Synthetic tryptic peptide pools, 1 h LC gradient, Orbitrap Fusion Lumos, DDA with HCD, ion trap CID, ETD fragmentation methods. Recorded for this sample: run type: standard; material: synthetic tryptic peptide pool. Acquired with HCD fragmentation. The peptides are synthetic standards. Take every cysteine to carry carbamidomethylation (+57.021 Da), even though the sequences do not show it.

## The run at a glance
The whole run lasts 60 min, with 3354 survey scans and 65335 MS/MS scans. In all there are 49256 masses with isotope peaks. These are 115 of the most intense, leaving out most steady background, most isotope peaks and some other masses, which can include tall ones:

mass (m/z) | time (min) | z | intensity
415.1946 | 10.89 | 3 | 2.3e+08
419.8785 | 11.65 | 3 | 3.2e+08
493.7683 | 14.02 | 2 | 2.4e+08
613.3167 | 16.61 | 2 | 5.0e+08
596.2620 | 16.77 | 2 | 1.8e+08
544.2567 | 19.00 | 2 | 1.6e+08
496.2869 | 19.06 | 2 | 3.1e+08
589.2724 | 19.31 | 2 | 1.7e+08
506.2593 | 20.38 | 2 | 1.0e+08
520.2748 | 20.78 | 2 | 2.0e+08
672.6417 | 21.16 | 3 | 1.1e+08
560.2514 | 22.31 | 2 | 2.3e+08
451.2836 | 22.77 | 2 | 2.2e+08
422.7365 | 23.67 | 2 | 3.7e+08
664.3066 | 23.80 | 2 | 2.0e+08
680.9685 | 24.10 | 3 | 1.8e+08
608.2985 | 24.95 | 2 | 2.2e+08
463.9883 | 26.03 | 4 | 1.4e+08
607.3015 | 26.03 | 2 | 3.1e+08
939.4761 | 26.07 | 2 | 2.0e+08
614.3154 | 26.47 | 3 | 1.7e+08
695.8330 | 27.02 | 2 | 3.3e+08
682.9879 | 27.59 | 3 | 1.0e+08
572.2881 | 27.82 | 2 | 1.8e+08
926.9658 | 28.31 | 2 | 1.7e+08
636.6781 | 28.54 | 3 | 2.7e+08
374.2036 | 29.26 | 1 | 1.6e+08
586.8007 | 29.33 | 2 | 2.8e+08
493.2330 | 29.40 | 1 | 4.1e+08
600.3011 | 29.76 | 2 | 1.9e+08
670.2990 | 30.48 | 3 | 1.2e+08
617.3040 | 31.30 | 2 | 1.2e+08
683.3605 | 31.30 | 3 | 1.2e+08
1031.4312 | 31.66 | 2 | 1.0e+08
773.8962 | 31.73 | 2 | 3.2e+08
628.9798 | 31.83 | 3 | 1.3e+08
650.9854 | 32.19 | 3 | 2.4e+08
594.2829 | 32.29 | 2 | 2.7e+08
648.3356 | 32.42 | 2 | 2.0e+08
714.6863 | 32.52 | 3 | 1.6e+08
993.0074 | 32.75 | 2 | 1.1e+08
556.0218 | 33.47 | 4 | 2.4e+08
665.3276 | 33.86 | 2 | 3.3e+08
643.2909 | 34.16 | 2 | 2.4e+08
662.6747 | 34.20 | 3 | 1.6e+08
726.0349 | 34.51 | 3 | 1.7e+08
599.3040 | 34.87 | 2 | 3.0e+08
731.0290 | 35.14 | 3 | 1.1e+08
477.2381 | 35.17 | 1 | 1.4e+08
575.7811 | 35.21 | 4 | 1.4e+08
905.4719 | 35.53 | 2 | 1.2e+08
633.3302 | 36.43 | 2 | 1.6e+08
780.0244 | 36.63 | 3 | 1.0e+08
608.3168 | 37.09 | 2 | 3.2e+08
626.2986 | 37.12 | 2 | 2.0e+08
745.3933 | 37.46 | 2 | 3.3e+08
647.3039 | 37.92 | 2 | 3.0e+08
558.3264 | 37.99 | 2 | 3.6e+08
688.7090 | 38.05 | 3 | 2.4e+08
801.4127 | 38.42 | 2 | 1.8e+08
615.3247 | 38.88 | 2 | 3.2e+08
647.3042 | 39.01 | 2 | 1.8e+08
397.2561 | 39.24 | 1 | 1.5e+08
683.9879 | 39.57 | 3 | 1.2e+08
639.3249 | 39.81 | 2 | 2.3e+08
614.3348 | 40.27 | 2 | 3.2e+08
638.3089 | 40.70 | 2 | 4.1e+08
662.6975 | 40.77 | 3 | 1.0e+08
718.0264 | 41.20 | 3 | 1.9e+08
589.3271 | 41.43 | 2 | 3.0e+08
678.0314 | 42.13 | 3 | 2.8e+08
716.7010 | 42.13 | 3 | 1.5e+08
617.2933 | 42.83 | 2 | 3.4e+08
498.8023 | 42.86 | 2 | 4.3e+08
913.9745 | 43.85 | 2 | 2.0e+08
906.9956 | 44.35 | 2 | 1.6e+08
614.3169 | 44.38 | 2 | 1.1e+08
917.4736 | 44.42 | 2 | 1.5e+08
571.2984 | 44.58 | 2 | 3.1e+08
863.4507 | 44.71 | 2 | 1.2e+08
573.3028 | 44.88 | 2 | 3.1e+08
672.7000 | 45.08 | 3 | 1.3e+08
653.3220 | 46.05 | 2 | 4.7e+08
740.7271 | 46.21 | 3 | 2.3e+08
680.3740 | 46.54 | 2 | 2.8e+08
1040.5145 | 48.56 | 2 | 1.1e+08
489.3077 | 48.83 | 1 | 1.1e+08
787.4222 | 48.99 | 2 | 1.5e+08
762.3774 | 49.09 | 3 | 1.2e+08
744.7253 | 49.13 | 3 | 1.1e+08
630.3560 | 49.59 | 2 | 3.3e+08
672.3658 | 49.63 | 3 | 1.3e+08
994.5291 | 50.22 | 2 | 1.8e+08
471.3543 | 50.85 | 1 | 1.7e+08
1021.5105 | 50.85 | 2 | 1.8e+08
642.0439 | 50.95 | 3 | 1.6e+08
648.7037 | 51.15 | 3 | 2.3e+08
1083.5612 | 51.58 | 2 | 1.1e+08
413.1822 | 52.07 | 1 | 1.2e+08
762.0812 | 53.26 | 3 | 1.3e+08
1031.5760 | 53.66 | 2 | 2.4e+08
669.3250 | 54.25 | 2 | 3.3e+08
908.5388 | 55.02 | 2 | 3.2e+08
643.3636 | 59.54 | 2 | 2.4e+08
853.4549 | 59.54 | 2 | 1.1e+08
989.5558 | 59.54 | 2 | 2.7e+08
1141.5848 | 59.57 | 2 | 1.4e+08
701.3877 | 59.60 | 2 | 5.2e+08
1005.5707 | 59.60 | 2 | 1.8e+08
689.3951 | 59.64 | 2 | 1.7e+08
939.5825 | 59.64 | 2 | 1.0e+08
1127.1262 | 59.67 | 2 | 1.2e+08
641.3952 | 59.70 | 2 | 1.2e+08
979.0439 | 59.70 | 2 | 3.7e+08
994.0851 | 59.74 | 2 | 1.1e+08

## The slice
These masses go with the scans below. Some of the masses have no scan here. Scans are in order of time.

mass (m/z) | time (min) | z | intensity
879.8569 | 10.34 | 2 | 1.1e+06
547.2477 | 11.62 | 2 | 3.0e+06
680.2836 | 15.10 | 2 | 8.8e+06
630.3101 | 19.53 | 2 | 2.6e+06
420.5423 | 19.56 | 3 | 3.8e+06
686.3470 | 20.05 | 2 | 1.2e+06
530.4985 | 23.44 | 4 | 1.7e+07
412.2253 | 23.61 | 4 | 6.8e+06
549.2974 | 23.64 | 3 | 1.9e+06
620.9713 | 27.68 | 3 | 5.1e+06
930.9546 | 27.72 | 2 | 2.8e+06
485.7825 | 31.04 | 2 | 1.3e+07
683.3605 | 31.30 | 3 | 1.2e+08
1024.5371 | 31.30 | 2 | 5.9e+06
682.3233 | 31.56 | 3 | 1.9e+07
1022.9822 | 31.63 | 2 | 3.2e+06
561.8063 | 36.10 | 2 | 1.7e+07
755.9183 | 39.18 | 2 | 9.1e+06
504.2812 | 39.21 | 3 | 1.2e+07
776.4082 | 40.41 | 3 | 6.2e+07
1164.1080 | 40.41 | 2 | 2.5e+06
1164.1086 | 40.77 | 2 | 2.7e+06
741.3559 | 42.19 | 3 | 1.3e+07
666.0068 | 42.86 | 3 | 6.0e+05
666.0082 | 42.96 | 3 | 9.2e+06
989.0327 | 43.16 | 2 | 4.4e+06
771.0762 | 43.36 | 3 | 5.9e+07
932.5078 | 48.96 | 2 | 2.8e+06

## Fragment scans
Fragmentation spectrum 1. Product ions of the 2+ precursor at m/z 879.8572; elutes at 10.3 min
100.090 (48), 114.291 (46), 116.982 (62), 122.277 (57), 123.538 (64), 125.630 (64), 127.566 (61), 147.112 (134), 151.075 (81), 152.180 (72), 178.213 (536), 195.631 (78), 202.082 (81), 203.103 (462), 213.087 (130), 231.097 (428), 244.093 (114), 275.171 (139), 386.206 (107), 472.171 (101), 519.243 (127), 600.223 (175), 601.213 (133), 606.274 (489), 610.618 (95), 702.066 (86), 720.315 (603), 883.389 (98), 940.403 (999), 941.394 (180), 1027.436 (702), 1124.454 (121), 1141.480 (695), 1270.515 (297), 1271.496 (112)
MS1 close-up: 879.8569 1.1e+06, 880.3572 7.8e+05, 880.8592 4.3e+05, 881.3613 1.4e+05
Peptide matches:
1. TESGNENSGYNSDEQK (prob. 99%)
Fragment assignments: {"y8": 940.403, "y9": 1027.436, "y10": 1141.480, "y6": 720.315, "y5": 606.274, "a2": 203.103, "b2": 231.097, "y11": 1270.515, "y8 13C": 941.394, "b6-H2O": 600.223, "y2": 275.171, "y1": 147.112, "b6-NH3": 601.213, "b2-H2O": 213.087, "y4": 519.243, "y10-NH3": 1124.454, "int. NE": 244.093, "y3-H2O": 386.206, "b5-NH3": 472.171, "y7": 883.389, "int. NS": 202.082}

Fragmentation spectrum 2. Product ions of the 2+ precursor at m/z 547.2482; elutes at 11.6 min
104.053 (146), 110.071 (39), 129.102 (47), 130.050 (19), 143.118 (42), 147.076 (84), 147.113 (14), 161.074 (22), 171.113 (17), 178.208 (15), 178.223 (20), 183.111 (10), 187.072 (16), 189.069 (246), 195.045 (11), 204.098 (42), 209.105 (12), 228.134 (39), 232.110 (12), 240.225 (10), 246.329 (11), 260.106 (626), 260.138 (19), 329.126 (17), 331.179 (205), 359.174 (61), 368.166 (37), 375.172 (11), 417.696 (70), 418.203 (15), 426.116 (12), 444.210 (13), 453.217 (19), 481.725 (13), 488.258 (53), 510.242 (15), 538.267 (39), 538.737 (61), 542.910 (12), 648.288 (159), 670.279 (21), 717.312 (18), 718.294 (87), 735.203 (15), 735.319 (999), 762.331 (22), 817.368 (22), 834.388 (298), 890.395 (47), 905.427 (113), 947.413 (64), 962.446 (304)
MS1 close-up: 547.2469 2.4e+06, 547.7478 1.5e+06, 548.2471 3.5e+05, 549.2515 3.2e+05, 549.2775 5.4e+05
Peptide matches:
1. MGAVSCRQGQ (prob. 99%)
Fragment assignments: {"y6": 735.319, "b3": 260.106, "y9": 962.446, "y7": 834.388, "b2": 189.069, "a4": 331.179, "y5": 648.288, "immonium M": 104.053, "y8": 905.427, "y6-NH3": 718.294, "y1": 147.076, "y7^2+": 417.696, "b9": 947.413, "b4": 359.174, "precursor-NH3^2+": 538.737, "y4": 488.258, "b8": 890.395, "int. AV-CO": 143.118, "y2": 204.098, "int. GAV": 228.134, "y6^2+": 368.166, "a2": 161.074, "b7": 762.331, "y7-NH3": 817.368, "y1-NH3": 130.050, "y8^2+": 453.217, "y6-H2O": 717.312, "int. AV": 171.113, "y2-NH3": 187.072, "y7^2+ 13C": 418.203, "y9^2+": 481.725, "y8-H2O^2+": 444.210, "a3": 232.110}

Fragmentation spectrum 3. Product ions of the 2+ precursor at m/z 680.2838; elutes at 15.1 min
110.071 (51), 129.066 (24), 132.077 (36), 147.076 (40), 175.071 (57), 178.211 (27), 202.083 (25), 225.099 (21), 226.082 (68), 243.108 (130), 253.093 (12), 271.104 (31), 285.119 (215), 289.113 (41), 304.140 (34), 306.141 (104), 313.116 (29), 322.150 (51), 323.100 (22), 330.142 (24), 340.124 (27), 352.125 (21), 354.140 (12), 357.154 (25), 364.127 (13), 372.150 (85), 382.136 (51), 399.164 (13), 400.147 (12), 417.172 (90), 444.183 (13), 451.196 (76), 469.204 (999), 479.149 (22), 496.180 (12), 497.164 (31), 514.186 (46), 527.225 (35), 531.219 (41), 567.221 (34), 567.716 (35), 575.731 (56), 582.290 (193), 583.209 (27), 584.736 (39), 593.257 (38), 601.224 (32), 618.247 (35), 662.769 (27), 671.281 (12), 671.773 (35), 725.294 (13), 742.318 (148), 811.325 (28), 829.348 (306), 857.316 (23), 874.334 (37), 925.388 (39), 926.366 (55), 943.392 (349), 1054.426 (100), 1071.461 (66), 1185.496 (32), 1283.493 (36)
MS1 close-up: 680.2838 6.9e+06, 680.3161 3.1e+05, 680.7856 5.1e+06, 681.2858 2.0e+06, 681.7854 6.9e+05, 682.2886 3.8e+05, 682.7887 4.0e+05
Peptide matches:
1. SSNQNSCLPSHE (prob. 99%)
Fragment assignments: {"y4": 469.204, "y8": 943.392, "y7": 829.348, "y2": 285.119, "y5": 582.290, "y6": 742.318, "int. NQ": 243.108, "y9-NH3": 1054.426, "b4": 417.172, "y3": 372.150, "y4-H2O": 451.196, "y9": 1071.461, "b2": 175.071, "y8-NH3": 926.366, "immonium H": 110.071, "int. PSH": 322.150, "b5-NH3": 514.186, "b3": 289.113, "b5": 531.219, "a2": 147.076, "y10-NH3^2+": 584.736, "y8-H2O": 925.388, "y10^2+": 593.257, "b8-NH3": 874.334, "y9-H2O^2+": 527.225, "precursor-NH3^2+": 671.773, "b6": 618.247, "int. PSH-H2O": 304.140, "b6-NH3": 601.224, "y10": 1185.496, "b3-H2O": 271.104, "int. SN": 202.083, "int. NQN": 357.154, "int. SNQ": 330.142, "int. SH": 225.099, "b4-H2O": 399.164, "int. SNQN": 444.183, "precursor-H2O^2+": 671.281, "y3-H2O": 354.140, "b4-NH3": 400.147}

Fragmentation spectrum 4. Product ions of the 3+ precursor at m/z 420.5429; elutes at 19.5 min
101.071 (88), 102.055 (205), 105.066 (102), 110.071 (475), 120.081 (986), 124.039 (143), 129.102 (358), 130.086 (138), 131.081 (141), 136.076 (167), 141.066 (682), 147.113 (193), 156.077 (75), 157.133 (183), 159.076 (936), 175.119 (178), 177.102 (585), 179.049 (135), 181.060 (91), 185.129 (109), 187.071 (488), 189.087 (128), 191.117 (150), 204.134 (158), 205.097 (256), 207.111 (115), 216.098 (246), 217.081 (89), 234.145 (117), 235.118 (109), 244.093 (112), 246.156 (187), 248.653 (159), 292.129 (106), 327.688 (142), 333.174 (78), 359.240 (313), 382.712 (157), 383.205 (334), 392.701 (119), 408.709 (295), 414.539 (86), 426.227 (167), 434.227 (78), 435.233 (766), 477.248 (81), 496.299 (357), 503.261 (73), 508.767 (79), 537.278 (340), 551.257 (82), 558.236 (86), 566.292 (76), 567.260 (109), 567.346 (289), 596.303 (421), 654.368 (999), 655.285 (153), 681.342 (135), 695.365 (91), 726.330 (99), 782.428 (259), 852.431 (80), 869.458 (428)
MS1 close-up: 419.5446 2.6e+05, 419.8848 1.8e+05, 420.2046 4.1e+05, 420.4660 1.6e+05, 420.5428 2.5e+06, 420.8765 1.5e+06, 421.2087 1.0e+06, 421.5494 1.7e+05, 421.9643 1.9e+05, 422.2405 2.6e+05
Peptide matches:
1. GEGFSQSAHLAR (prob. 99%)
Fragment assignments: {"y6": 654.368, "immonium F": 120.081, "a2": 159.076, "y8^2+": 435.233, "int. GF-CO": 177.102, "b2": 187.071, "immonium H": 110.071, "y8": 869.458, "y4": 496.299, "y10^2+": 537.278, "y7-NH3^2+": 383.205, "y3": 359.240, "y7": 782.428, "int. GF": 205.097, "a3": 216.098, "immonium E": 102.055, "y2": 246.156, "int. LA-CO": 157.133, "y1": 175.119, "y8-H2O^2+": 426.227, "y4^2+": 248.653, "y7-H2O^2+": 382.712, "y6^2+": 327.688, "b3": 244.093, "int. LA": 185.129, "int. GFS": 292.129, "immonium Q": 101.071, "precursor-H2O^3+": 414.539, "y8-NH3": 852.431, "y9^2+": 508.767}

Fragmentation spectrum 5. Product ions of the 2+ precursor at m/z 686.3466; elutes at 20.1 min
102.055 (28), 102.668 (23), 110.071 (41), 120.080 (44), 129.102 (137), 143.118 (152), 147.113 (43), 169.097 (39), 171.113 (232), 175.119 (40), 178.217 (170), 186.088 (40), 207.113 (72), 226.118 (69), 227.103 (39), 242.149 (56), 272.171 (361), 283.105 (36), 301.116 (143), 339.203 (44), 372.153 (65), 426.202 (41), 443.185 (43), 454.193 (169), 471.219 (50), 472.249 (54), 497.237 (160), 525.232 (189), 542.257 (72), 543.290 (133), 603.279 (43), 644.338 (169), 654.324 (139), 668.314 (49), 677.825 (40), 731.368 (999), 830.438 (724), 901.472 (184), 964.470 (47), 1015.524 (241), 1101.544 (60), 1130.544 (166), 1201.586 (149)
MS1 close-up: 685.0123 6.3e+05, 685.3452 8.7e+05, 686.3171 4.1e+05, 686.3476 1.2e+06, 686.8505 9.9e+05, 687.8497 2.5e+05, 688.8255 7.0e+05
Peptide matches:
1. VAADNAVSTAAEPR (prob. 99%)
Fragment assignments: {"y7": 731.368, "y8": 830.438, "y2": 272.171, "y10": 1015.524, "b2": 171.113, "b6-NH3": 525.232, "y9": 901.472, "y6": 644.338, "b5-NH3": 454.193, "y11": 1130.544, "a2": 143.118, "y12": 1201.586, "int. ADN": 301.116, "y5": 543.290, "b6": 542.257, "int. AADN": 372.153, "b3": 242.149, "y4": 472.249, "b5": 471.219, "y1": 175.119, "int. NA": 186.088, "int. EP": 227.103, "immonium E": 102.055}

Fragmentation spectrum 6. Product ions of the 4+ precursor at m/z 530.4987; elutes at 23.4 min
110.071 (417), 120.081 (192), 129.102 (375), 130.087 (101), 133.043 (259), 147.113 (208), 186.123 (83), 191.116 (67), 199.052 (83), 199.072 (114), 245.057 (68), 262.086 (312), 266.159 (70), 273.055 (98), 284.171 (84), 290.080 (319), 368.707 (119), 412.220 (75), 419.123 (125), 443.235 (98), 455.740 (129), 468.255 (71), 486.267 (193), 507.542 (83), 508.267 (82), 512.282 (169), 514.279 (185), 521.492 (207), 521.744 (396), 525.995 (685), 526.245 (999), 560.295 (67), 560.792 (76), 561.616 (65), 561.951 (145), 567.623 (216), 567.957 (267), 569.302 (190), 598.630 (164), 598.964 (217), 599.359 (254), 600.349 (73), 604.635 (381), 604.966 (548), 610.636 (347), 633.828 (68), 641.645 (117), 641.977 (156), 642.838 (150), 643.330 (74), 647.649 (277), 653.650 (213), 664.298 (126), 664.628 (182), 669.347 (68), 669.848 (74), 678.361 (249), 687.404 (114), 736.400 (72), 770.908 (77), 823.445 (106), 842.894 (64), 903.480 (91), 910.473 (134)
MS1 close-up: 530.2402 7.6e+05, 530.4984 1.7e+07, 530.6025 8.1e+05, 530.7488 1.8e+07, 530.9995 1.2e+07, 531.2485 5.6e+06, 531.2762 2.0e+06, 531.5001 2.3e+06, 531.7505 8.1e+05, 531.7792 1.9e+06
Peptide matches:
1. CEECGKAFNLSSHLTTHK (prob. 99%)
Fragment assignments: {"precursor-NH3^4+": 526.245, "precursor-H2O^4+": 525.995, "immonium H": 110.071, "y1-H2O": 129.102, "y16^3+": 610.636, "b2": 290.080, "a2": 262.086, "y15^3+ 13C": 567.957, "a1": 133.043, "y12^2+": 678.361, "y15^3+": 567.623, "y17^3+": 653.650, "y1": 147.113, "y4": 486.267, "immonium F": 120.081, "y10^2+": 569.302, "y14^3+": 514.279, "y9^2+": 512.282, "y11^2+": 642.838, "y8": 910.473, "y8^2+": 455.740, "b3": 419.123, "y6^2+": 368.707, "y7": 823.445, "y1-NH3": 130.087, "y2": 284.171, "b13^3+": 507.542, "int. GK": 186.123, "y14^2+": 770.908, "y10-NH3^2+": 560.792, "y7^2+": 412.220, "y11^2+ 13C": 643.330, "y12-NH3^2+": 669.848, "y6": 736.400, "y4-H2O": 468.255, "y2-H2O": 266.159, "y11-H2O^2+": 633.828, "y12-H2O^2+": 669.347, "y10-H2O^2+": 560.295}

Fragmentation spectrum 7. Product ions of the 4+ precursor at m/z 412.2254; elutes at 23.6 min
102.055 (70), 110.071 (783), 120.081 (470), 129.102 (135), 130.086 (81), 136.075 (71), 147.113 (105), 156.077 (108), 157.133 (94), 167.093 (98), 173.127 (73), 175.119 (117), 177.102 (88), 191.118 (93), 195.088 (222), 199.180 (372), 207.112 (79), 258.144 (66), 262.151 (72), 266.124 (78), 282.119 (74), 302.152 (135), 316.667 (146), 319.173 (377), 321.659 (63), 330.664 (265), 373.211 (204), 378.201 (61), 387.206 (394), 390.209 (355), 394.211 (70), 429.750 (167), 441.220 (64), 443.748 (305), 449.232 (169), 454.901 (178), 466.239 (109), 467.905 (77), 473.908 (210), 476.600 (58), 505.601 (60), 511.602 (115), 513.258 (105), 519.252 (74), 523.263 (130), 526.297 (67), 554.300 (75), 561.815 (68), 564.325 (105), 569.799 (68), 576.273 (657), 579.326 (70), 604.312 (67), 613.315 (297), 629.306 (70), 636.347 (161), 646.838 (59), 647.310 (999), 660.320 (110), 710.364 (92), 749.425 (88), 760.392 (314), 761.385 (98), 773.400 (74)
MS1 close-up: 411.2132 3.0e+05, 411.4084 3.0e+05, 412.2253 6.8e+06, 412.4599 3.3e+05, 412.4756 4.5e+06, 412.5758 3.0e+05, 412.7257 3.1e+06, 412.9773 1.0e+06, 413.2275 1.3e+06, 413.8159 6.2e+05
Peptide matches:
1. LIGHSLGAHLAGEAGSR (prob. 99%)
Fragment assignments: {"y7": 647.310, "immonium H": 110.071, "y6": 576.273, "y3": 319.173, "a2": 199.180, "y4": 390.209, "y8": 760.392, "b9^2+": 443.748, "y13^2+": 613.315, "int. GH": 195.088, "y15^3+": 473.908, "y14^3+": 454.901, "y9^2+": 449.232, "y1": 175.119, "y16^3+": 511.602, "y11^2+": 513.258, "b12^2+": 564.325, "y8 13C": 761.385, "int. GH-CO": 167.093, "y15^2+": 710.364, "b8": 749.425, "int. GAH": 266.124, "int. GHS": 282.119, "y5": 519.252, "y2": 262.151, "y7-H2O": 629.306, "immonium E": 102.055, "y12^2+": 569.799, "y13-H2O^2+": 604.312, "int. SLG": 258.144}

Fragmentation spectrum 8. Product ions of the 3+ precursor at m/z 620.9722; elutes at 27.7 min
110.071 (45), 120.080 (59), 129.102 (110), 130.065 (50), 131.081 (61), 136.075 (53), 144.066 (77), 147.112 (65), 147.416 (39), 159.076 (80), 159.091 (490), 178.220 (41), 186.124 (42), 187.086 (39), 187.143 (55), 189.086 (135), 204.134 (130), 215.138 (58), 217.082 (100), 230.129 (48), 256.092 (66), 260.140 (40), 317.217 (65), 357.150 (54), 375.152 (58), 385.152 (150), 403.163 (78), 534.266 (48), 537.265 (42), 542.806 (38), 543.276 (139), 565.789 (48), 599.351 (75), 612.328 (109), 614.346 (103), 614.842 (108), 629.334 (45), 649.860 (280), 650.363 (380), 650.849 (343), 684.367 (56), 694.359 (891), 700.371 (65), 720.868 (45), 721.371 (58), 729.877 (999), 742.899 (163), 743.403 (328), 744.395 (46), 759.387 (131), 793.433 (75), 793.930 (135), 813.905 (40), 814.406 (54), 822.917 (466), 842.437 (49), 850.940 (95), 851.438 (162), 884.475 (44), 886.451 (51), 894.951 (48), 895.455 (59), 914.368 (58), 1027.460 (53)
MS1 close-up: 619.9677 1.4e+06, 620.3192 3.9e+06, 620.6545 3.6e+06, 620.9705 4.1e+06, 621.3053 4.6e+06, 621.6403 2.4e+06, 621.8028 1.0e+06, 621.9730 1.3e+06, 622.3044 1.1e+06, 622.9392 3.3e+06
Peptide matches:
1. DTWASGIRSQPQGCLGK (prob. 99%)
Fragment assignments: {"y14^2+": 729.877, "y13^2+": 694.359, "immonium W": 159.091, "y15^2+": 822.917, "y12^2+": 650.849, "b3-H2O": 385.152, "a2": 189.086, "y7": 759.387, "y2": 204.134, "y1-H2O": 129.102, "b2": 217.082, "int. AS": 159.076, "b3": 403.163, "y1": 147.112, "y3": 317.217, "int. AS-CO": 131.081, "y14-NH3^2+": 721.371, "y15-NH3^2+": 814.406, "y10^2+": 565.789, "y5": 534.266, "y14-H2O^2+": 720.868, "y2-H2O": 186.124, "y15-H2O^2+": 813.905}

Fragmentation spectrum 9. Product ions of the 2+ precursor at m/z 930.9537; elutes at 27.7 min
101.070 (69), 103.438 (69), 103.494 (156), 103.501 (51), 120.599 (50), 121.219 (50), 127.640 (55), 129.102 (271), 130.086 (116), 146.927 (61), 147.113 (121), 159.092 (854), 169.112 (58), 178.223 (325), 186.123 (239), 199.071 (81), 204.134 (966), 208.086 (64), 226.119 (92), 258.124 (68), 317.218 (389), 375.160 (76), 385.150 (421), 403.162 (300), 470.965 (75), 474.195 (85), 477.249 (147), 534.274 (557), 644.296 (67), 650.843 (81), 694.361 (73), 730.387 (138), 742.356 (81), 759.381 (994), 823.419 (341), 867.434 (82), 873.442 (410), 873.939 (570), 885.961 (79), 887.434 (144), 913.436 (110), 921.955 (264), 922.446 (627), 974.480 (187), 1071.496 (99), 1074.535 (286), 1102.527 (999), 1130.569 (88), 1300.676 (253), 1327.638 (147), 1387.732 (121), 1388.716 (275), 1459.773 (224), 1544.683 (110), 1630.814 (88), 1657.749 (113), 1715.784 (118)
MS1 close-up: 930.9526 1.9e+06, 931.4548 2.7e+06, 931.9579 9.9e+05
Same neutral mass as scan 8, at another charge and at about the same time. Recurring here: scan 8's b3, y1, y2, y3, y5, y7, y12^2+ and y13^2+.
Peptide matches:
1. DTWASGIRSQPQGCLGK (prob. 99%)
Fragment assignments: {"b10": 1102.527, "y7": 759.381, "y2": 204.134, "immonium W": 159.092, "precursor-NH3^2+": 922.446, "y16^2+ 13C": 873.939, "y5": 534.274, "b3-H2O": 385.150, "y16^2+": 873.442, "y3": 317.218, "b3": 403.162, "a10": 1074.535, "y1-H2O": 129.102, "precursor-H2O^2+": 921.955, "y12": 1300.676, "y2-H2O": 186.123, "b9": 974.480, "b12": 1327.638, "y4": 477.249, "b8": 887.434, "y1": 147.113, "y13": 1387.732, "y1-NH3": 130.086, "b15": 1657.749, "b14": 1544.683, "int. QP": 226.119, "y10": 1130.569, "b4": 474.195, "y12^2+": 650.843, "b2-H2O": 199.071, "y7-NH3": 742.356, "a3": 375.160, "y13^2+": 694.361, "immonium Q": 101.070, "int. WA": 258.124}

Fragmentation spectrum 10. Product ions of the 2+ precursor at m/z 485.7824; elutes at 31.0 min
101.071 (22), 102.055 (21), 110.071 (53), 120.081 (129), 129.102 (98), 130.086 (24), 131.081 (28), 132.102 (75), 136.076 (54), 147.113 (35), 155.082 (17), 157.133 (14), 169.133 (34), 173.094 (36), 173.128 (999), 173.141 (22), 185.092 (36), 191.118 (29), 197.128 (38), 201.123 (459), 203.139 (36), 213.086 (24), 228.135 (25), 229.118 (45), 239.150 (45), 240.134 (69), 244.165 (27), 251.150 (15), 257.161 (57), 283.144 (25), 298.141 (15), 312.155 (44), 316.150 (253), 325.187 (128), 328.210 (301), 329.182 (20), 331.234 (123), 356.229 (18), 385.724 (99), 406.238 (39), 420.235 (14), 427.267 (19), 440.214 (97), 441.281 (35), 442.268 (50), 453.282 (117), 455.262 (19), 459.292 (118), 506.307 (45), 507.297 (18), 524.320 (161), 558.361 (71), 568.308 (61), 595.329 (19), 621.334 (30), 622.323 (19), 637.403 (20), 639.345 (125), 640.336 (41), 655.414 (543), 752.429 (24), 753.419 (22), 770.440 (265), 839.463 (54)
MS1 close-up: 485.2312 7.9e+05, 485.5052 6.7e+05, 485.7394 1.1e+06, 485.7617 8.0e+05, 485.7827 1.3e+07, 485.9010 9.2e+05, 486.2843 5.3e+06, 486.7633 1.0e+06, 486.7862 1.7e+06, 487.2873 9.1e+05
Peptide matches:
1. SLDPVQKAL (prob. 99%)
Fragment assignments: {"a2": 173.128, "y6": 655.414, "b2": 201.123, "y6^2+": 328.210, "y7": 770.440, "b3": 316.150, "int. PVQKA": 524.320, "int. PVQ": 325.187, "y3": 331.234, "y4": 459.292, "int. PVQK": 453.282, "y7^2+": 385.724, "int. DPVQ": 440.214, "y1": 132.102, "y5": 558.361, "int. QK": 257.161, "b8": 839.463, "y8^2+": 442.268, "int. LD": 229.118, "int. DPV": 312.155, "b6": 640.336, "int. PV": 197.128, "y2": 203.139, "int. DP-CO": 185.092, "y4-H2O": 441.281, "int. PV-CO": 169.133, "int. VQ": 228.135, "int. DP": 213.086, "y7-H2O": 752.429, "y7-NH3": 753.419, "immonium Q": 101.071, "int. VQKA": 427.267, "b6-H2O": 622.323, "int. VQK": 356.229, "b3-H2O": 298.141, "b8^2+": 420.235}

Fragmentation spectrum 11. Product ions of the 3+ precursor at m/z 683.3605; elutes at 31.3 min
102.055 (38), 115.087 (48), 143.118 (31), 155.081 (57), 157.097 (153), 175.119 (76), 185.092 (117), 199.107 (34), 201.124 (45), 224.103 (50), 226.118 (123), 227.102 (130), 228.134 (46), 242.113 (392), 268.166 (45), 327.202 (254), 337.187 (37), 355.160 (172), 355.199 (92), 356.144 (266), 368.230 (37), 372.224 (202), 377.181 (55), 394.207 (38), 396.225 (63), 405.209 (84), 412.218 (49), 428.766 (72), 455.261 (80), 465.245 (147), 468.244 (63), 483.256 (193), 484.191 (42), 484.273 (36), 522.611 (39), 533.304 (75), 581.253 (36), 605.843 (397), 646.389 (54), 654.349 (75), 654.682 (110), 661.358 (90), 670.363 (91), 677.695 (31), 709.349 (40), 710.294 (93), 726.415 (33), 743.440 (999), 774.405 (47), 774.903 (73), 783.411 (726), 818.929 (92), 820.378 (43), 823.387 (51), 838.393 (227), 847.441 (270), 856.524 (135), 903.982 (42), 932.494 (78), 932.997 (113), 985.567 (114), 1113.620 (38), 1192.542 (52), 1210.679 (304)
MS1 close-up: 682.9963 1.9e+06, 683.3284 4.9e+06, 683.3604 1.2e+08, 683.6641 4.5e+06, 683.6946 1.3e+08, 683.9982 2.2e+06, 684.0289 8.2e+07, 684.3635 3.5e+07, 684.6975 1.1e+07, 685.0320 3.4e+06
Peptide matches:
1. SPGLGAPEEPQEIPLKTER (prob. 99%)
Fragment assignments: {"y6": 743.440, "y13^2+": 783.411, "y10^2+": 605.843, "b3": 242.113, "y10": 1210.679, "y15^2+": 847.441, "int. PEE": 356.144, "a4": 327.202, "b9": 838.393, "y6^2+": 372.224, "b6": 483.256, "int. EPQ": 355.160, "a2": 157.097, "b6-H2O": 465.245, "y7": 856.524, "int. PE": 227.102, "int. PQ": 226.118, "b2": 185.092, "y8": 985.567, "y17^2+ 13C": 932.997, "y18^3+ 13C": 654.682, "int. PEEPQE": 710.294, "b4": 355.199, "y14^2+": 818.929, "y11^2+": 670.363, "y11-H2O^2+": 661.358, "y3": 405.209, "a6": 455.261, "y17^2+": 932.494, "y1": 175.119, "y4": 533.304, "y18^3+": 654.349, "y13-NH3^2+": 774.903, "y7^2+": 428.766, "int. PGLGA": 396.225, "int. PQEI": 468.244, "int. PG": 155.081, "y5": 646.389, "b12": 1192.542, "b3-H2O": 224.103, "b5": 412.218, "y13-H2O^2+": 774.405, "int. GLG": 228.134, "int. PGL": 268.166, "b9-H2O": 820.378, "y16^2+": 903.982, "b8": 709.349, "immonium E": 102.055, "y9": 1113.620, "b5-H2O": 394.207, "b4-H2O": 337.187, "int. PEEPQ": 581.253, "int. PE-CO": 199.107, "y6-NH3": 726.415}

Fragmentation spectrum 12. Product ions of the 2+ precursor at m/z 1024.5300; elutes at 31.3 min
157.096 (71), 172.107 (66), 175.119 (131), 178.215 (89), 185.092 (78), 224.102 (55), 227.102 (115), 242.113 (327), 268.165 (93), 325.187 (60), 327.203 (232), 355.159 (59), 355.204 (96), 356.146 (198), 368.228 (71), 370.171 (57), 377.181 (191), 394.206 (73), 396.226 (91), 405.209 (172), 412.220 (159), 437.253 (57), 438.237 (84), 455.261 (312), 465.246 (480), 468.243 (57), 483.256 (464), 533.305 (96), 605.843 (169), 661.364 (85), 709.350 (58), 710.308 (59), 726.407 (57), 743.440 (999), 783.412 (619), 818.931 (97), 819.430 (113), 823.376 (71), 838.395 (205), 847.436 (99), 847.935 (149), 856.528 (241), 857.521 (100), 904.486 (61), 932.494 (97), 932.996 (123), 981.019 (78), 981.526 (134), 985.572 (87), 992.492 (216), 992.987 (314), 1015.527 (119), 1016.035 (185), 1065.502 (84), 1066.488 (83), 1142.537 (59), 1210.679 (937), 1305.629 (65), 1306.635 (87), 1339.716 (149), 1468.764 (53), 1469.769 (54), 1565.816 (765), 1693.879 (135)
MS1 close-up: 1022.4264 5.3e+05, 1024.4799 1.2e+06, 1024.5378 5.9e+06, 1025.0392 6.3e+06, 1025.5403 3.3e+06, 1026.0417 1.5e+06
The same neutral mass as scan 11, in a different charge state and at about the same time. The peaks in common include scan 11's y7, y8, y10, y10^2+, y13^2+, y14^2+, y15^2+ and y17^2+.
Peptide matches:
1. SPGLGAPEEPQEIPLKTER (prob. 90%)
Fragment assignments: {"y6": 743.440, "y10": 1210.679, "y13": 1565.816, "y13^2+": 783.412, "b6-H2O": 465.246, "b6": 483.256, "b3": 242.113, "a6": 455.261, "y7": 856.528, "b9": 838.395, "int. PEE": 356.146, "precursor-H2O^2+ 13C": 1016.035, "y3": 405.209, "y10^2+": 605.843, "b5": 412.220, "y15^2+ 13C": 847.935, "y11": 1339.716, "y15": 1693.879, "y18^2+ 13C": 981.526, "y1": 175.119, "y17^2+ 13C": 932.996, "precursor-H2O^2+": 1015.527, "int. PE": 227.102, "y14^2+ 13C": 819.430, "y7 13C": 857.521, "y15^2+": 847.436, "y14^2+": 818.931, "y17^2+": 932.494, "y4": 533.305, "int. PGL": 268.165, "int. PGLGA": 396.226, "b13 13C": 1306.635, "y8": 985.572, "y11-H2O^2+": 661.364, "y18^2+": 981.019, "b2": 185.092, "b5-H2O": 394.206, "a2": 157.096, "b13": 1305.629, "int. PGLG": 325.187, "int. EPQ": 355.159, "int. PEEPQE": 710.308, "b8": 709.350, "int. PQEI": 468.243, "b3-H2O": 224.102, "y12 13C": 1469.769, "y12": 1468.764}

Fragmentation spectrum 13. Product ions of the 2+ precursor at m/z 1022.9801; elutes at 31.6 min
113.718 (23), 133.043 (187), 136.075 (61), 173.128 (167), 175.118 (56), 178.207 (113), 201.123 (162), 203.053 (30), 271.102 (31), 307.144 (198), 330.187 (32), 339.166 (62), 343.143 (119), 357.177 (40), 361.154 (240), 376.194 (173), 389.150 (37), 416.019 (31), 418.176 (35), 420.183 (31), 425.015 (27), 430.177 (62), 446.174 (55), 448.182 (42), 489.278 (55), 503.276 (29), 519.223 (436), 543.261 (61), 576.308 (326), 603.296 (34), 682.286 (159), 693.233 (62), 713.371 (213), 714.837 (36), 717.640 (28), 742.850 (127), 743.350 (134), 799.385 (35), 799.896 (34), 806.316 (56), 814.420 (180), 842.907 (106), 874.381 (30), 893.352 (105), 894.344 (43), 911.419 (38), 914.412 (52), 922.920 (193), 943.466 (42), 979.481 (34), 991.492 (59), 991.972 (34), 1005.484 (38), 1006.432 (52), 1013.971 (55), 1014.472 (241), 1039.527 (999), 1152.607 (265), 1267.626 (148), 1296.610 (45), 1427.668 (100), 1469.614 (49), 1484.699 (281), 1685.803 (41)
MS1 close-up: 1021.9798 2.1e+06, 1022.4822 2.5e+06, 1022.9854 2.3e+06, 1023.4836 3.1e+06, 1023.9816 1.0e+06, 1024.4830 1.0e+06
Peptide matches:
1. SICSLGCDLPQTHSLSNR (prob. 99%)
Fragment assignments: {"y9": 1039.527, "y5": 576.308, "y13": 1484.699, "y10": 1152.607, "precursor-NH3^2+": 1014.472, "b3": 361.154, "y6": 713.371, "y16^2+": 922.920, "immonium C(cam)": 133.043, "y7": 814.420, "y3": 376.194, "a2": 173.128, "b2": 201.123, "y11": 1267.626, "y13^2+ 13C": 743.350, "y13^2+": 742.850, "b3-H2O": 343.143, "y15^2+": 842.907, "b8": 893.352, "y12": 1427.668, "b4-H2O": 430.177, "b5-H2O": 543.261, "y1": 175.118, "y4": 489.278, "int. LGCD": 446.174, "precursor-H2O^2+": 1013.971, "y16-NH3^2+": 914.412, "b9": 1006.432, "b8 13C": 894.344, "b4": 448.182, "int. CDL": 389.150, "int. CSLG": 418.176, "y14^2+": 799.385, "y14^2+ 13C": 799.896}

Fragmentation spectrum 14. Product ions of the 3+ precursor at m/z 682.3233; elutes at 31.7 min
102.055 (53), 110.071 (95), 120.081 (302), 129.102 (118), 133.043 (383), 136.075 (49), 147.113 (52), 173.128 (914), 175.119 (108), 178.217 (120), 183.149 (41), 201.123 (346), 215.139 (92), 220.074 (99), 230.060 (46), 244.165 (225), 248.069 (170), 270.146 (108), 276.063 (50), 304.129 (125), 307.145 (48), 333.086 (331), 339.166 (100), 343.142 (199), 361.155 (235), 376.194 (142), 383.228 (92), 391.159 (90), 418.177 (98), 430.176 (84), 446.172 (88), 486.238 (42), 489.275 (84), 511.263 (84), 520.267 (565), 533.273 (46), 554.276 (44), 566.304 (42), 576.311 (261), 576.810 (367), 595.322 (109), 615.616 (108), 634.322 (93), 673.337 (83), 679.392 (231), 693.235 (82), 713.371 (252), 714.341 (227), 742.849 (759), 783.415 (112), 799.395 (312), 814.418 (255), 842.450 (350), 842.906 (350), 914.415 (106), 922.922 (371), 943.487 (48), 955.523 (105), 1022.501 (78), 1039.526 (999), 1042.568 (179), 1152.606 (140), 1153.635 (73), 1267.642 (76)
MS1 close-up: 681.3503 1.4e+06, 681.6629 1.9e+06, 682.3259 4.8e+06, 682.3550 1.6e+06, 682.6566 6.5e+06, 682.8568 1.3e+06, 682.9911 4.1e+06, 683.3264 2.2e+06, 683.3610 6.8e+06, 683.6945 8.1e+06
The same neutral mass as scan 13, at another charge and at about the same time. The peaks in common include that scan's y7, y9, y10, y11, y13^2+, y14^2+, y15^2+ and y16^2+.
Peptide matches:
1. SICSLGCDLPQTHSLSNR (prob. 99%)
Fragment assignments: {"y9": 1039.526, "a2": 173.128, "y13^2+": 742.849, "y9^2+": 520.267, "immonium C(cam)": 133.043, "y16^2+": 922.922, "y10^2+": 576.810, "y15^2+": 842.906, "b2": 201.123, "int. GCD": 333.086, "y14^2+": 799.395, "y5": 576.311, "y7": 814.418, "y6": 713.371, "b3": 361.155, "y12^2+": 714.341, "b3-H2O": 343.142, "int. CS": 248.069, "y3": 376.194, "y10": 1152.606, "y1": 175.119, "y16^3+": 615.616, "y16-NH3^2+": 914.415, "int. CS-CO": 220.074, "int. CSLG": 418.177, "immonium H": 110.071, "y11^2+": 634.322, "int. LGCD": 446.172, "y4": 489.275, "b4-H2O": 430.176, "y9-H2O^2+": 511.263, "y9-NH3": 1022.501, "y11": 1267.642, "int. CD": 276.063, "int. CS-H2O": 230.060}

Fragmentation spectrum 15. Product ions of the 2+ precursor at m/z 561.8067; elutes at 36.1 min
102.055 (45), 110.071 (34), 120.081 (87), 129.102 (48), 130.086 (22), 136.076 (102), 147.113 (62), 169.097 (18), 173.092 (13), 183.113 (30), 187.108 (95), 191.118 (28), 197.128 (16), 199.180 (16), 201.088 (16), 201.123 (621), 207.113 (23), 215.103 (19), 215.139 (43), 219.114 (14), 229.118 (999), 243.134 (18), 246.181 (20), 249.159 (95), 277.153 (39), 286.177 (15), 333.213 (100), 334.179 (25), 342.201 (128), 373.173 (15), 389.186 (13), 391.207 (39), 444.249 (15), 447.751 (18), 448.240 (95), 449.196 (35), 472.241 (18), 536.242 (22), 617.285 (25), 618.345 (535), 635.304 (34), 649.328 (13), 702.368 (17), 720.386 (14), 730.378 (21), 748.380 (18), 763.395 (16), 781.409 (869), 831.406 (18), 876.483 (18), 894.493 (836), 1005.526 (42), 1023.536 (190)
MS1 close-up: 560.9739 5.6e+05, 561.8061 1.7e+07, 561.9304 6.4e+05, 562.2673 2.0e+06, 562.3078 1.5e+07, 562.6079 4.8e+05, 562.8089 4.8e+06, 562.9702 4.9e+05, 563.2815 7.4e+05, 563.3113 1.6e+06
Peptide matches:
1. VEIYGLDSVK (prob. 99%)
Fragment assignments: {"b2": 229.118, "y7": 781.409, "y8": 894.493, "a2": 201.123, "y6": 618.345, "y9": 1023.536, "b3": 342.201, "immonium Y": 136.076, "y3": 333.213, "int. IY-CO": 249.159, "int. SV": 187.108, "y4": 448.240, "y1": 147.113, "y1-H2O": 129.102, "immonium E": 102.055, "int. EI-CO": 215.139, "y9-H2O": 1005.526, "y7^2+": 391.207, "int. IY": 277.153, "int. YGLD": 449.196, "int. IYG": 334.179, "y1-NH3": 130.086, "y2": 246.181, "int. EI": 243.134, "y8^2+": 447.751, "y8-H2O": 876.483, "int. SV-H2O": 169.097, "y7-H2O": 763.395, "int. GLDS": 373.173}

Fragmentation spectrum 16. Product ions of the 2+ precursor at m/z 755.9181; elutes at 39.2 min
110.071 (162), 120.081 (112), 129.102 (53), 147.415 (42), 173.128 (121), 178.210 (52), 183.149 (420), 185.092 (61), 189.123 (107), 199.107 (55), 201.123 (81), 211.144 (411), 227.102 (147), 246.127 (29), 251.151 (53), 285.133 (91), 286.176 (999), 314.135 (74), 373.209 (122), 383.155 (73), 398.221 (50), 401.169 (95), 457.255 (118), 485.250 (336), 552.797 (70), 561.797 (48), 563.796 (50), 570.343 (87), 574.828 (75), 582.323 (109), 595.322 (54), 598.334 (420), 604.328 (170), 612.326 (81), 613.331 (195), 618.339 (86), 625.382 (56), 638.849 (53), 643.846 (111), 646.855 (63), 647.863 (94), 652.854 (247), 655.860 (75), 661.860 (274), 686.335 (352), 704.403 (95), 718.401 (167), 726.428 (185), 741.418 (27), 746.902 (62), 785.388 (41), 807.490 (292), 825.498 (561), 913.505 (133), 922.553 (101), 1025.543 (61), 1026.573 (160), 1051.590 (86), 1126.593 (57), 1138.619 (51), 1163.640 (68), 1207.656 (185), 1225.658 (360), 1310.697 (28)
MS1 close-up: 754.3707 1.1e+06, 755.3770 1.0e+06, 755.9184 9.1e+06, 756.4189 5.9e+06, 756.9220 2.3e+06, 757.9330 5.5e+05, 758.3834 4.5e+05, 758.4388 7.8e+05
Peptide matches:
1. SIFHLKVPESSPIG (prob. 99%)
Fragment assignments: {"y3": 286.176, "b7": 825.498, "int. PI-CO": 183.149, "b5": 598.334, "int. PI": 211.144, "b11": 1225.658, "y7": 686.335, "b4": 485.250, "b7-H2O": 807.490, "b12^2+": 661.860, "b12-H2O^2+": 652.854, "b11^2+": 613.331, "b11-H2O": 1207.656, "b6": 726.428, "b11-H2O^2+": 604.328, "b13^2+": 718.401, "immonium H": 110.071, "y10": 1026.573, "int. PE": 227.102, "y9": 913.505, "y4": 373.209, "a2": 173.128, "y9^2+": 457.255, "immonium F": 120.081, "y11^2+": 582.323, "y2": 189.123, "b8": 922.553, "int. PESS": 401.169, "int. FH": 285.133, "a5": 570.343, "b9": 1051.590, "b2": 201.123, "y12^2+": 655.860, "int. PES": 314.135, "y11": 1163.640, "y12-H2O^2+": 646.855, "precursor-H2O^2+": 746.902, "int. SP": 185.092, "int. PE-CO": 199.107, "int. HL": 251.151, "b10": 1138.619, "int. IFH": 398.221, "y12": 1310.697}

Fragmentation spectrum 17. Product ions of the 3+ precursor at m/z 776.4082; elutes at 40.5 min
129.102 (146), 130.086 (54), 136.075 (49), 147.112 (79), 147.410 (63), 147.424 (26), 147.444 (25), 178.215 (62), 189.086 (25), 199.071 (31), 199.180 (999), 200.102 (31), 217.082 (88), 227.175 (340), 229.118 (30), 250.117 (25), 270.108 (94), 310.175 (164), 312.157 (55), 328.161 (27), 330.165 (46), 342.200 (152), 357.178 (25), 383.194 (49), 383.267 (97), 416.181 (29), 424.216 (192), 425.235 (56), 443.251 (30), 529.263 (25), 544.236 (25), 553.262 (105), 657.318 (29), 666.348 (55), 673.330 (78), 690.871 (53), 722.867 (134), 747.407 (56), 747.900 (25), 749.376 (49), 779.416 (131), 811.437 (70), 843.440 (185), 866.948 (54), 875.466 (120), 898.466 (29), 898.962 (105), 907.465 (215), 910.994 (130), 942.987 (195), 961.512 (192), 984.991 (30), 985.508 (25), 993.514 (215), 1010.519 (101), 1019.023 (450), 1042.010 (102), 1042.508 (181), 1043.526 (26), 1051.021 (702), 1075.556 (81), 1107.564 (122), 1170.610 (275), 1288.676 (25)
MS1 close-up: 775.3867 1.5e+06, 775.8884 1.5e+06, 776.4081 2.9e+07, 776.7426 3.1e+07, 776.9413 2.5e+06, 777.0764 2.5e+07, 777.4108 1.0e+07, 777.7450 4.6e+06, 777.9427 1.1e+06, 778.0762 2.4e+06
Peptide matches:
1. LLDTAQQIVYRNVM(ox)LENYK (prob. 99%)
Fragment assignments: {"a2": 199.180, "y17^2+": 1051.021, "y17-CH4SO^2+": 1019.023, "b2": 227.175, "y16^2+": 993.514, "y14^2+": 907.465, "y15^2+": 942.987, "y3": 424.216, "y16-CH4SO^2+": 961.512, "y13^2+": 843.440, "y17-NH3^2+": 1042.508, "y2": 310.175, "b3": 342.200, "y1-H2O": 129.102, "y11^2+": 722.867, "y12^2+": 779.416, "y15-CH4SO^2+": 910.994, "y18^2+": 1107.564, "y14-CH4SO^2+": 875.466, "y4": 553.262, "y14-NH3^2+": 898.962, "y17-H2O^2+": 1042.010, "int. DT": 217.082, "y18-CH4SO^2+": 1075.556, "y1": 147.112, "y10^2+": 673.330, "y13-CH4SO^2+": 811.437, "b4-H2O": 425.235, "y12-CH4SO^2+": 747.407, "int. LDT-H2O": 312.157, "y5": 666.348, "y1-NH3": 130.086, "y11-CH4SO^2+": 690.871, "y6-CH4SO": 749.376, "immonium Y": 136.075, "int. LDT": 330.165, "int. DT-H2O": 199.071, "int. AQ": 200.102, "b4": 443.251, "y16-NH3^2+": 984.991, "int. LD": 229.118, "int. DTAQ": 416.181, "y14-H2O^2+": 898.466, "int. AQQ": 328.161, "y16-NH3^2+ 13C": 985.508, "y12-CH4SO^2+ 13C": 747.900, "int. DT-CO": 189.086, "int. LEN": 357.178}

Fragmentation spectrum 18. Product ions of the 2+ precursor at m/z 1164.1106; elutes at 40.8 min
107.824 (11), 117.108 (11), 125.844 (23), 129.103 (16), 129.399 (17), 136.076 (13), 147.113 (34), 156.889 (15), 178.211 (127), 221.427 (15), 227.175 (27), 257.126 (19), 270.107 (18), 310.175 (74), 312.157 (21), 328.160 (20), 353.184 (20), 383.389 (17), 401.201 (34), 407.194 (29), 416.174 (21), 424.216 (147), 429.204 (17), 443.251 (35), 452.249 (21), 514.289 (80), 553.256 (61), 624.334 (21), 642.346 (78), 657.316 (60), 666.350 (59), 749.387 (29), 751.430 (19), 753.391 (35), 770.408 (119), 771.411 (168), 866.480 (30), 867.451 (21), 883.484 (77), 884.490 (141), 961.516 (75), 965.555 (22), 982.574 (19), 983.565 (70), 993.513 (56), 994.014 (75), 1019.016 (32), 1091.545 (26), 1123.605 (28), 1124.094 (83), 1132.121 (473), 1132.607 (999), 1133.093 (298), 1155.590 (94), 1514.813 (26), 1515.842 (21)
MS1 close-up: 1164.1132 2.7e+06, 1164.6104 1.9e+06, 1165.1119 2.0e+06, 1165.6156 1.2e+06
Same neutral mass as scan 17, at another charge and at about the same time. Shared peaks include that scan's b2, b4, y1, y2, y3, y4, y5 and y16^2+.
Peptide matches:
1. LLDTAQQIVYRNVM(ox)LENYK (prob. 99%)
Fragment assignments: {"precursor-CH4SO^2+ 13C": 1132.607, "precursor-CH4SO^2+": 1132.121, "precursor-CH4SO^2+ 13C2": 1133.093, "y3": 424.216, "b7": 770.408, "precursor-NH3^2+": 1155.590, "b5": 514.289, "b6": 642.346, "b8": 883.484, "y16-CH4SO^2+": 961.516, "y16^2+ 13C": 994.014, "y2": 310.175, "y4": 553.256, "y5": 666.350, "y16^2+": 993.513, "b7-NH3": 753.391, "b4": 443.251, "int. LDTA": 401.201, "y1": 147.113, "b8-NH3": 866.480, "y3-NH3": 407.194, "y6-CH4SO": 749.387, "b2": 227.175, "b13": 1514.813, "int. DTAQ": 416.174, "b13 13C": 1515.842, "b6-H2O": 624.334, "int. AQQ": 328.160, "b9": 982.574, "int. TAQQ": 429.204, "y1-H2O": 129.103, "immonium Y": 136.076}

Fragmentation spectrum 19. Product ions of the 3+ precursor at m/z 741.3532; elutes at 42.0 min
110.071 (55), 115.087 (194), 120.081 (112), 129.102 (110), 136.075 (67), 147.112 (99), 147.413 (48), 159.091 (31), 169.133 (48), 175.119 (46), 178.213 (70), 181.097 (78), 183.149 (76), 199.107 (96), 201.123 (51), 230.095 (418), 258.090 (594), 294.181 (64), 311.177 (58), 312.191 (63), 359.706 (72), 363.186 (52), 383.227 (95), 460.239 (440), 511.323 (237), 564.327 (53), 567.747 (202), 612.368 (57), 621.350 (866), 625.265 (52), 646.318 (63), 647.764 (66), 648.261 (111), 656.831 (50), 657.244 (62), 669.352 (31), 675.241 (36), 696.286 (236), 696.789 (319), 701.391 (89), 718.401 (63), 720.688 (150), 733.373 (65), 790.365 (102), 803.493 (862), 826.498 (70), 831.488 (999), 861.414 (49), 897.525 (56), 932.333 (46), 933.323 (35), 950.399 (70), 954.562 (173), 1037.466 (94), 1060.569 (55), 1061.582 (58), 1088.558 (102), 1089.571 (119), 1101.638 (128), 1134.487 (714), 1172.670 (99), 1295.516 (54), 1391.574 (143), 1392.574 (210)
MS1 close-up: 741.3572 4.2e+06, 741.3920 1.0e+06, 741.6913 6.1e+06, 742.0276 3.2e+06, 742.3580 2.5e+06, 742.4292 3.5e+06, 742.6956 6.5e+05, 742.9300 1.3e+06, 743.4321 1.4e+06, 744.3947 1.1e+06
Peptide matches:
1. RIFFGPIPCPSCGSWPSEK (prob. 99%)
Fragment assignments: {"b7": 831.488, "b5": 621.350, "a7": 803.493, "y10": 1134.487, "int. PC": 258.090, "y4": 460.239, "int. PC-CO": 230.095, "y12^2+ 13C": 696.789, "y12^2+": 696.286, "y12 13C": 1392.574, "y10^2+": 567.747, "y12": 1391.574, "b9 13C": 1089.571, "immonium F": 120.081, "y1-H2O": 129.102, "y7": 790.365, "b9": 1088.558, "y1": 147.112, "b6^2+": 359.706, "y8": 950.399, "y11^2+": 647.764, "b6": 718.401, "y5": 646.318, "a9 13C": 1061.582, "b5^2+": 311.177, "a9": 1060.569, "b4": 564.327, "y3": 363.186, "immonium W": 159.091}

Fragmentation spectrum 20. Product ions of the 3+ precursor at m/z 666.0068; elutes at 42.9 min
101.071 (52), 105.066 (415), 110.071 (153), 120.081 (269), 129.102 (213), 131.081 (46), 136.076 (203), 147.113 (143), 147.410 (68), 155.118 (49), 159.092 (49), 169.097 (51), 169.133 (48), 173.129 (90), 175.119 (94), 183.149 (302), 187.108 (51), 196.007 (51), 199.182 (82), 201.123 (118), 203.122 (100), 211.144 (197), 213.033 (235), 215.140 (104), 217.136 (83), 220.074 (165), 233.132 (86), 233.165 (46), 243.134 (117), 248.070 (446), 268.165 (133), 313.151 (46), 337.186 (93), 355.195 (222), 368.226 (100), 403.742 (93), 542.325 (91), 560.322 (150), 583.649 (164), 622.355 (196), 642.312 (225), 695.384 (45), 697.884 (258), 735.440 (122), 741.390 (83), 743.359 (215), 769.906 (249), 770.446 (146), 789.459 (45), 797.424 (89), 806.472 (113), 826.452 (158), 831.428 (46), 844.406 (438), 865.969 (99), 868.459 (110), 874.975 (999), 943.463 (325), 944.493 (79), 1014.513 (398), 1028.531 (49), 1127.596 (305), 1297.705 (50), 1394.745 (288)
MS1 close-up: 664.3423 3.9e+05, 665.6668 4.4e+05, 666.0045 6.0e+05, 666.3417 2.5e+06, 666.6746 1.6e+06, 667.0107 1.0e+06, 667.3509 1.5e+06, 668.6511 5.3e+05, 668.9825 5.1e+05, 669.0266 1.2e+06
Peptide matches:
1. SCPLGSPAVLAVTTGWSHR (prob. 99%)
Fragment assignments: {"y17^2+": 874.975, "b2": 248.070, "y7": 844.406, "y9": 1014.513, "y8": 943.463, "y10": 1127.596, "int. PL-CO": 183.149, "y13": 1394.745, "y13^2+": 697.884, "y15^2+": 769.906, "y5": 642.312, "int. PLGS": 355.195, "y6": 743.359, "int. PL": 211.144, "a2": 220.074, "y17^3+": 583.649, "y16^2+": 826.452, "immonium H": 110.071, "int. PLG": 268.165, "int. VT": 201.123, "y17-H2O^2+": 865.969, "y1": 175.119, "int. VT-CO": 173.129, "y14^2+": 741.390, "int. PA": 169.097, "y12": 1297.705, "immonium W": 159.092, "y5-NH3^2+": 313.151}

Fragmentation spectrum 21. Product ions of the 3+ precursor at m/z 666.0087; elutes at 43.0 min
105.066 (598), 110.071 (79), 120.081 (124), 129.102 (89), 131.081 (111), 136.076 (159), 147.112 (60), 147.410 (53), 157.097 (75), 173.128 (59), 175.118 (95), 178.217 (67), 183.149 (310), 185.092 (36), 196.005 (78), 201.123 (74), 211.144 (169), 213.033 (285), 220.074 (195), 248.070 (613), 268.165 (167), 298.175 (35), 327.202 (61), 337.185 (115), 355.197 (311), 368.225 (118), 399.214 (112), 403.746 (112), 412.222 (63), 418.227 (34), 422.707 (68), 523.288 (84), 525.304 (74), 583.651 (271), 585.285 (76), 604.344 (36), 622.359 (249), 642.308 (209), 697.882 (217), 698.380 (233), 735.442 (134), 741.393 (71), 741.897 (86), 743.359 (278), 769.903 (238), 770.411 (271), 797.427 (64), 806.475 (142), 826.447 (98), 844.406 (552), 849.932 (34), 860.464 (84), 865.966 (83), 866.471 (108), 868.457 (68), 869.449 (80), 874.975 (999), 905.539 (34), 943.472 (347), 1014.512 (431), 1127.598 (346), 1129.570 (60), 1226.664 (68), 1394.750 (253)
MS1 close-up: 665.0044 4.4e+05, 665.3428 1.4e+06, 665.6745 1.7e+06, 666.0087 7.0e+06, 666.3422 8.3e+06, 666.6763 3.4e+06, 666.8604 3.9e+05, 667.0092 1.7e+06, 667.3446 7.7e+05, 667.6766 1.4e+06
Same precursor as scan 20 and at about the same time. Shared peaks include that scan's y10, y13, y13^2+, y14^2+, y15^2+, y16^2+, y17^2+ and y17^3+.
Peptide matches:
1. SCPLGSPAVLAVTTGWSHR (prob. 99%)
Fragment assignments: {"y17^2+": 874.975, "b2": 248.070, "y7": 844.406, "y9": 1014.512, "y8": 943.472, "y10": 1127.598, "int. PLGS": 355.197, "int. PL-CO": 183.149, "y6": 743.359, "y17^3+": 583.651, "y15^2+ 13C": 770.411, "y13": 1394.750, "y15^2+": 769.903, "y13^2+ 13C": 698.380, "y13^2+": 697.882, "y5": 642.308, "a2": 220.074, "int. PL": 211.144, "int. PLG": 268.165, "y3": 399.214, "y17-NH3^2+": 866.471, "y16^2+": 826.447, "y1": 175.118, "y14^2+ 13C": 741.897, "int. PLGSPA": 523.288, "y17-H2O^2+": 865.966, "immonium H": 110.071, "y4": 585.285, "int. SP-CO": 157.097, "int. VT": 201.123, "y14^2+": 741.393, "y11": 1226.664, "y7^2+": 422.707, "int. VT-CO": 173.128, "int. SP": 185.092}

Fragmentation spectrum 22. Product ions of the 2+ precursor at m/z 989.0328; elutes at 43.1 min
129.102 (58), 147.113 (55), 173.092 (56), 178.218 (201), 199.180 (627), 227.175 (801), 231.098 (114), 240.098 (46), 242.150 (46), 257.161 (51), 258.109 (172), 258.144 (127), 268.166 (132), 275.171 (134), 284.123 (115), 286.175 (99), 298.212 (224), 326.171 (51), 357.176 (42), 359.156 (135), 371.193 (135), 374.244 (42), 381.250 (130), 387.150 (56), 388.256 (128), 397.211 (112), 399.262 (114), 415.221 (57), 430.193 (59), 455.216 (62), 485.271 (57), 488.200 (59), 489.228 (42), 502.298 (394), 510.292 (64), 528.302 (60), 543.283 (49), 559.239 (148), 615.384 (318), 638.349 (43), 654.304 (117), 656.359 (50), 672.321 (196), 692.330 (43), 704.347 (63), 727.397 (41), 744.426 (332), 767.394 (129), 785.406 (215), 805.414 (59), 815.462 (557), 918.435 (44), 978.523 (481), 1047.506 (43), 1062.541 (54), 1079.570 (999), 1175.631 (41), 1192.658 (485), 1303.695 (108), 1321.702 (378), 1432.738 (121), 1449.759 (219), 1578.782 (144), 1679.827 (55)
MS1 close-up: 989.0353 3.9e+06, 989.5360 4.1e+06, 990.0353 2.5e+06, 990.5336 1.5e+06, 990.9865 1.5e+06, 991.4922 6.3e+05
Peptide matches:
1. ILATEQEITYAELNLQK (prob. 99%)
Fragment assignments: {"y9": 1079.570, "b2": 227.175, "a2": 199.180, "y7": 815.462, "y10": 1192.658, "y8": 978.523, "y4": 502.298, "y11": 1321.702, "y6": 744.426, "y5": 615.384, "b3": 298.212, "y12": 1449.759, "b7": 785.406, "int. EQ": 258.109, "int. TEQ": 359.156, "int. QEI": 371.193, "y2": 275.171, "int. LAT-H2O": 268.166, "b4-H2O": 381.250, "b7-H2O": 767.394, "y3": 388.256, "y2-NH3": 258.144, "y12-NH3": 1432.738, "b4": 399.262, "int. TE": 231.098, "y11-H2O": 1303.695, "int. LAT": 286.175, "b5-H2O": 510.292, "b5": 528.302, "int. TEQE": 488.200, "int. ATEQ": 430.193, "y1-H2O": 129.102, "y4-NH3": 485.271, "int. LATE": 415.221, "int. AT": 173.092, "int. EQE": 387.150, "y1": 147.113, "y9-NH3": 1062.541, "y2-H2O": 257.161, "b6": 656.359, "int. LQ": 242.150, "int. EQ-H2O": 240.098, "b6-H2O": 638.349, "int. ELN": 357.176, "y6-NH3": 727.397, "y10-NH3": 1175.631}

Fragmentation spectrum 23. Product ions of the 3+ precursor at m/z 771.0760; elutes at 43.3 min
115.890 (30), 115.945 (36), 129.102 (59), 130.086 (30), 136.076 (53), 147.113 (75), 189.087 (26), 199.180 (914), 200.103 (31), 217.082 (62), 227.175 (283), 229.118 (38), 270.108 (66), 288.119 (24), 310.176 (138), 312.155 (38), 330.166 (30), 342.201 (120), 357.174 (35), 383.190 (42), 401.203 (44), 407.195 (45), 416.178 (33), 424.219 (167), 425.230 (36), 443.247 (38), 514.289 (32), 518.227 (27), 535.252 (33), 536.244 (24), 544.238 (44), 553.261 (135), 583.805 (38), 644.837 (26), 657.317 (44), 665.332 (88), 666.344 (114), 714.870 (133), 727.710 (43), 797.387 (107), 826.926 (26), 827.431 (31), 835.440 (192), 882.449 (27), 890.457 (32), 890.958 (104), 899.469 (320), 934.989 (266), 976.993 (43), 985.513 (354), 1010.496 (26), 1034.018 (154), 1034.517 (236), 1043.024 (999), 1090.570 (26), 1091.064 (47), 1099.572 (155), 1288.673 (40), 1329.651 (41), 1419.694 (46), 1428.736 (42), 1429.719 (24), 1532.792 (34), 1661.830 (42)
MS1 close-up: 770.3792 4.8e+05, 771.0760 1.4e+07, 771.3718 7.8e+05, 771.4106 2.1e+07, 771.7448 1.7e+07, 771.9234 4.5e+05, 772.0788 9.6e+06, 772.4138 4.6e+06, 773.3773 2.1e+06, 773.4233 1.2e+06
Relative to scan 17, this peptide measures about 16.00 Da lighter. Shared peaks include that scan's b2, b3, b4, y1, y2, y3, y4 and y5. Moved by the same mass, divided by the ion's charge: scan 17's y10^2+ to 665.332, y11^2+ to 714.870, y13^2+ to 835.440, y14^2+ to 899.469, y15^2+ to 934.989.
Peptide matches:
1. LLDTAQQIVYRNVMLENYK (prob. 99%)
Fragment assignments: {"y17^2+": 1043.024, "a2": 199.180, "y16^2+": 985.513, "y14^2+": 899.469, "b2": 227.175, "y15^2+": 934.989, "y17-NH3^2+": 1034.517, "y13^2+": 835.440, "y3": 424.219, "y18^2+": 1099.572, "y17-H2O^2+": 1034.018, "y2": 310.176, "y4": 553.261, "y11^2+": 714.870, "b3": 342.201, "y5": 666.344, "y6": 797.387, "y14-NH3^2+": 890.958, "y10^2+": 665.332, "y1": 147.113, "int. DTA-H2O": 270.108, "int. DT": 217.082, "y1-H2O": 129.102, "immonium Y": 136.076, "y18-NH3^2+": 1091.064, "y3-NH3": 407.195, "int. LDTA": 401.203, "y16-NH3^2+": 976.993, "y11": 1428.736, "y10": 1329.651, "y9^2+": 583.805, "int. LD": 229.118, "b4": 443.247, "int. LDT-H2O": 312.155, "int. LEN": 357.174, "int. DTAQ": 416.178, "y4-H2O": 535.252, "y14-H2O^2+": 890.457, "b5": 514.289, "y13-NH3^2+ 13C": 827.431, "int. AQ": 200.103, "int. LDT": 330.166, "y1-NH3": 130.086, "y18-H2O^2+": 1090.570, "y13-NH3^2+": 826.926, "int. DT-CO": 189.087, "y8": 1010.496, "y11 13C": 1429.719, "int. DTA": 288.119}

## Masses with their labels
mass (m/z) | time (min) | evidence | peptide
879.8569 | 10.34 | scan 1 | TESGNENSGYNSDEQK
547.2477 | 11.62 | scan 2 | MGAVSCRQGQ
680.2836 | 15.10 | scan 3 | SSNQNSCLPSHE
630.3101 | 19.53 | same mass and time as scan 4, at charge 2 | GEGFSQSAHLAR
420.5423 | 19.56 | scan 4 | GEGFSQSAHLAR
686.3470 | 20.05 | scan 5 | VAADNAVSTAAEPR
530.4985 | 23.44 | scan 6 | CEECGKAFNLSSHLTTHK
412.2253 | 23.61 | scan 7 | LIGHSLGAHLAGEAGSR
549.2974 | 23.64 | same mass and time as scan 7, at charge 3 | LIGHSLGAHLAGEAGSR
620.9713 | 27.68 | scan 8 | DTWASGIRSQPQGCLGK
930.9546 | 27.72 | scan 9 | DTWASGIRSQPQGCLGK
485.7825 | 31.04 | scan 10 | SLDPVQKAL
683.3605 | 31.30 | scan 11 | SPGLGAPEEPQEIPLKTER
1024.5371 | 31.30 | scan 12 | SPGLGAPEEPQEIPLKTER
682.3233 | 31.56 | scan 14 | SICSLGCDLPQTHSLSNR
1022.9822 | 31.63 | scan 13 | SICSLGCDLPQTHSLSNR
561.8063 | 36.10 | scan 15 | VEIYGLDSVK
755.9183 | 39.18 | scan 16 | SIFHLKVPESSPIG
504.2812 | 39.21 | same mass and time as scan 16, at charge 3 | SIFHLKVPESSPIG
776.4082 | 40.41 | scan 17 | LLDTAQQIVYRNVM(ox)LENYK
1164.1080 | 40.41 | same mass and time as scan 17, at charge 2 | LLDTAQQIVYRNVM(ox)LENYK
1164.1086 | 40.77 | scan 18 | LLDTAQQIVYRNVM(ox)LENYK
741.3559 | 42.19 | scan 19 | RIFFGPIPCPSCGSWPSEK
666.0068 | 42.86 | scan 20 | SCPLGSPAVLAVTTGWSHR
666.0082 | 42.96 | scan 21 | SCPLGSPAVLAVTTGWSHR
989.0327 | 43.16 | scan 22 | ILATEQEITYAELNLQK
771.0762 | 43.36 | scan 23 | LLDTAQQIVYRNVMLENYK
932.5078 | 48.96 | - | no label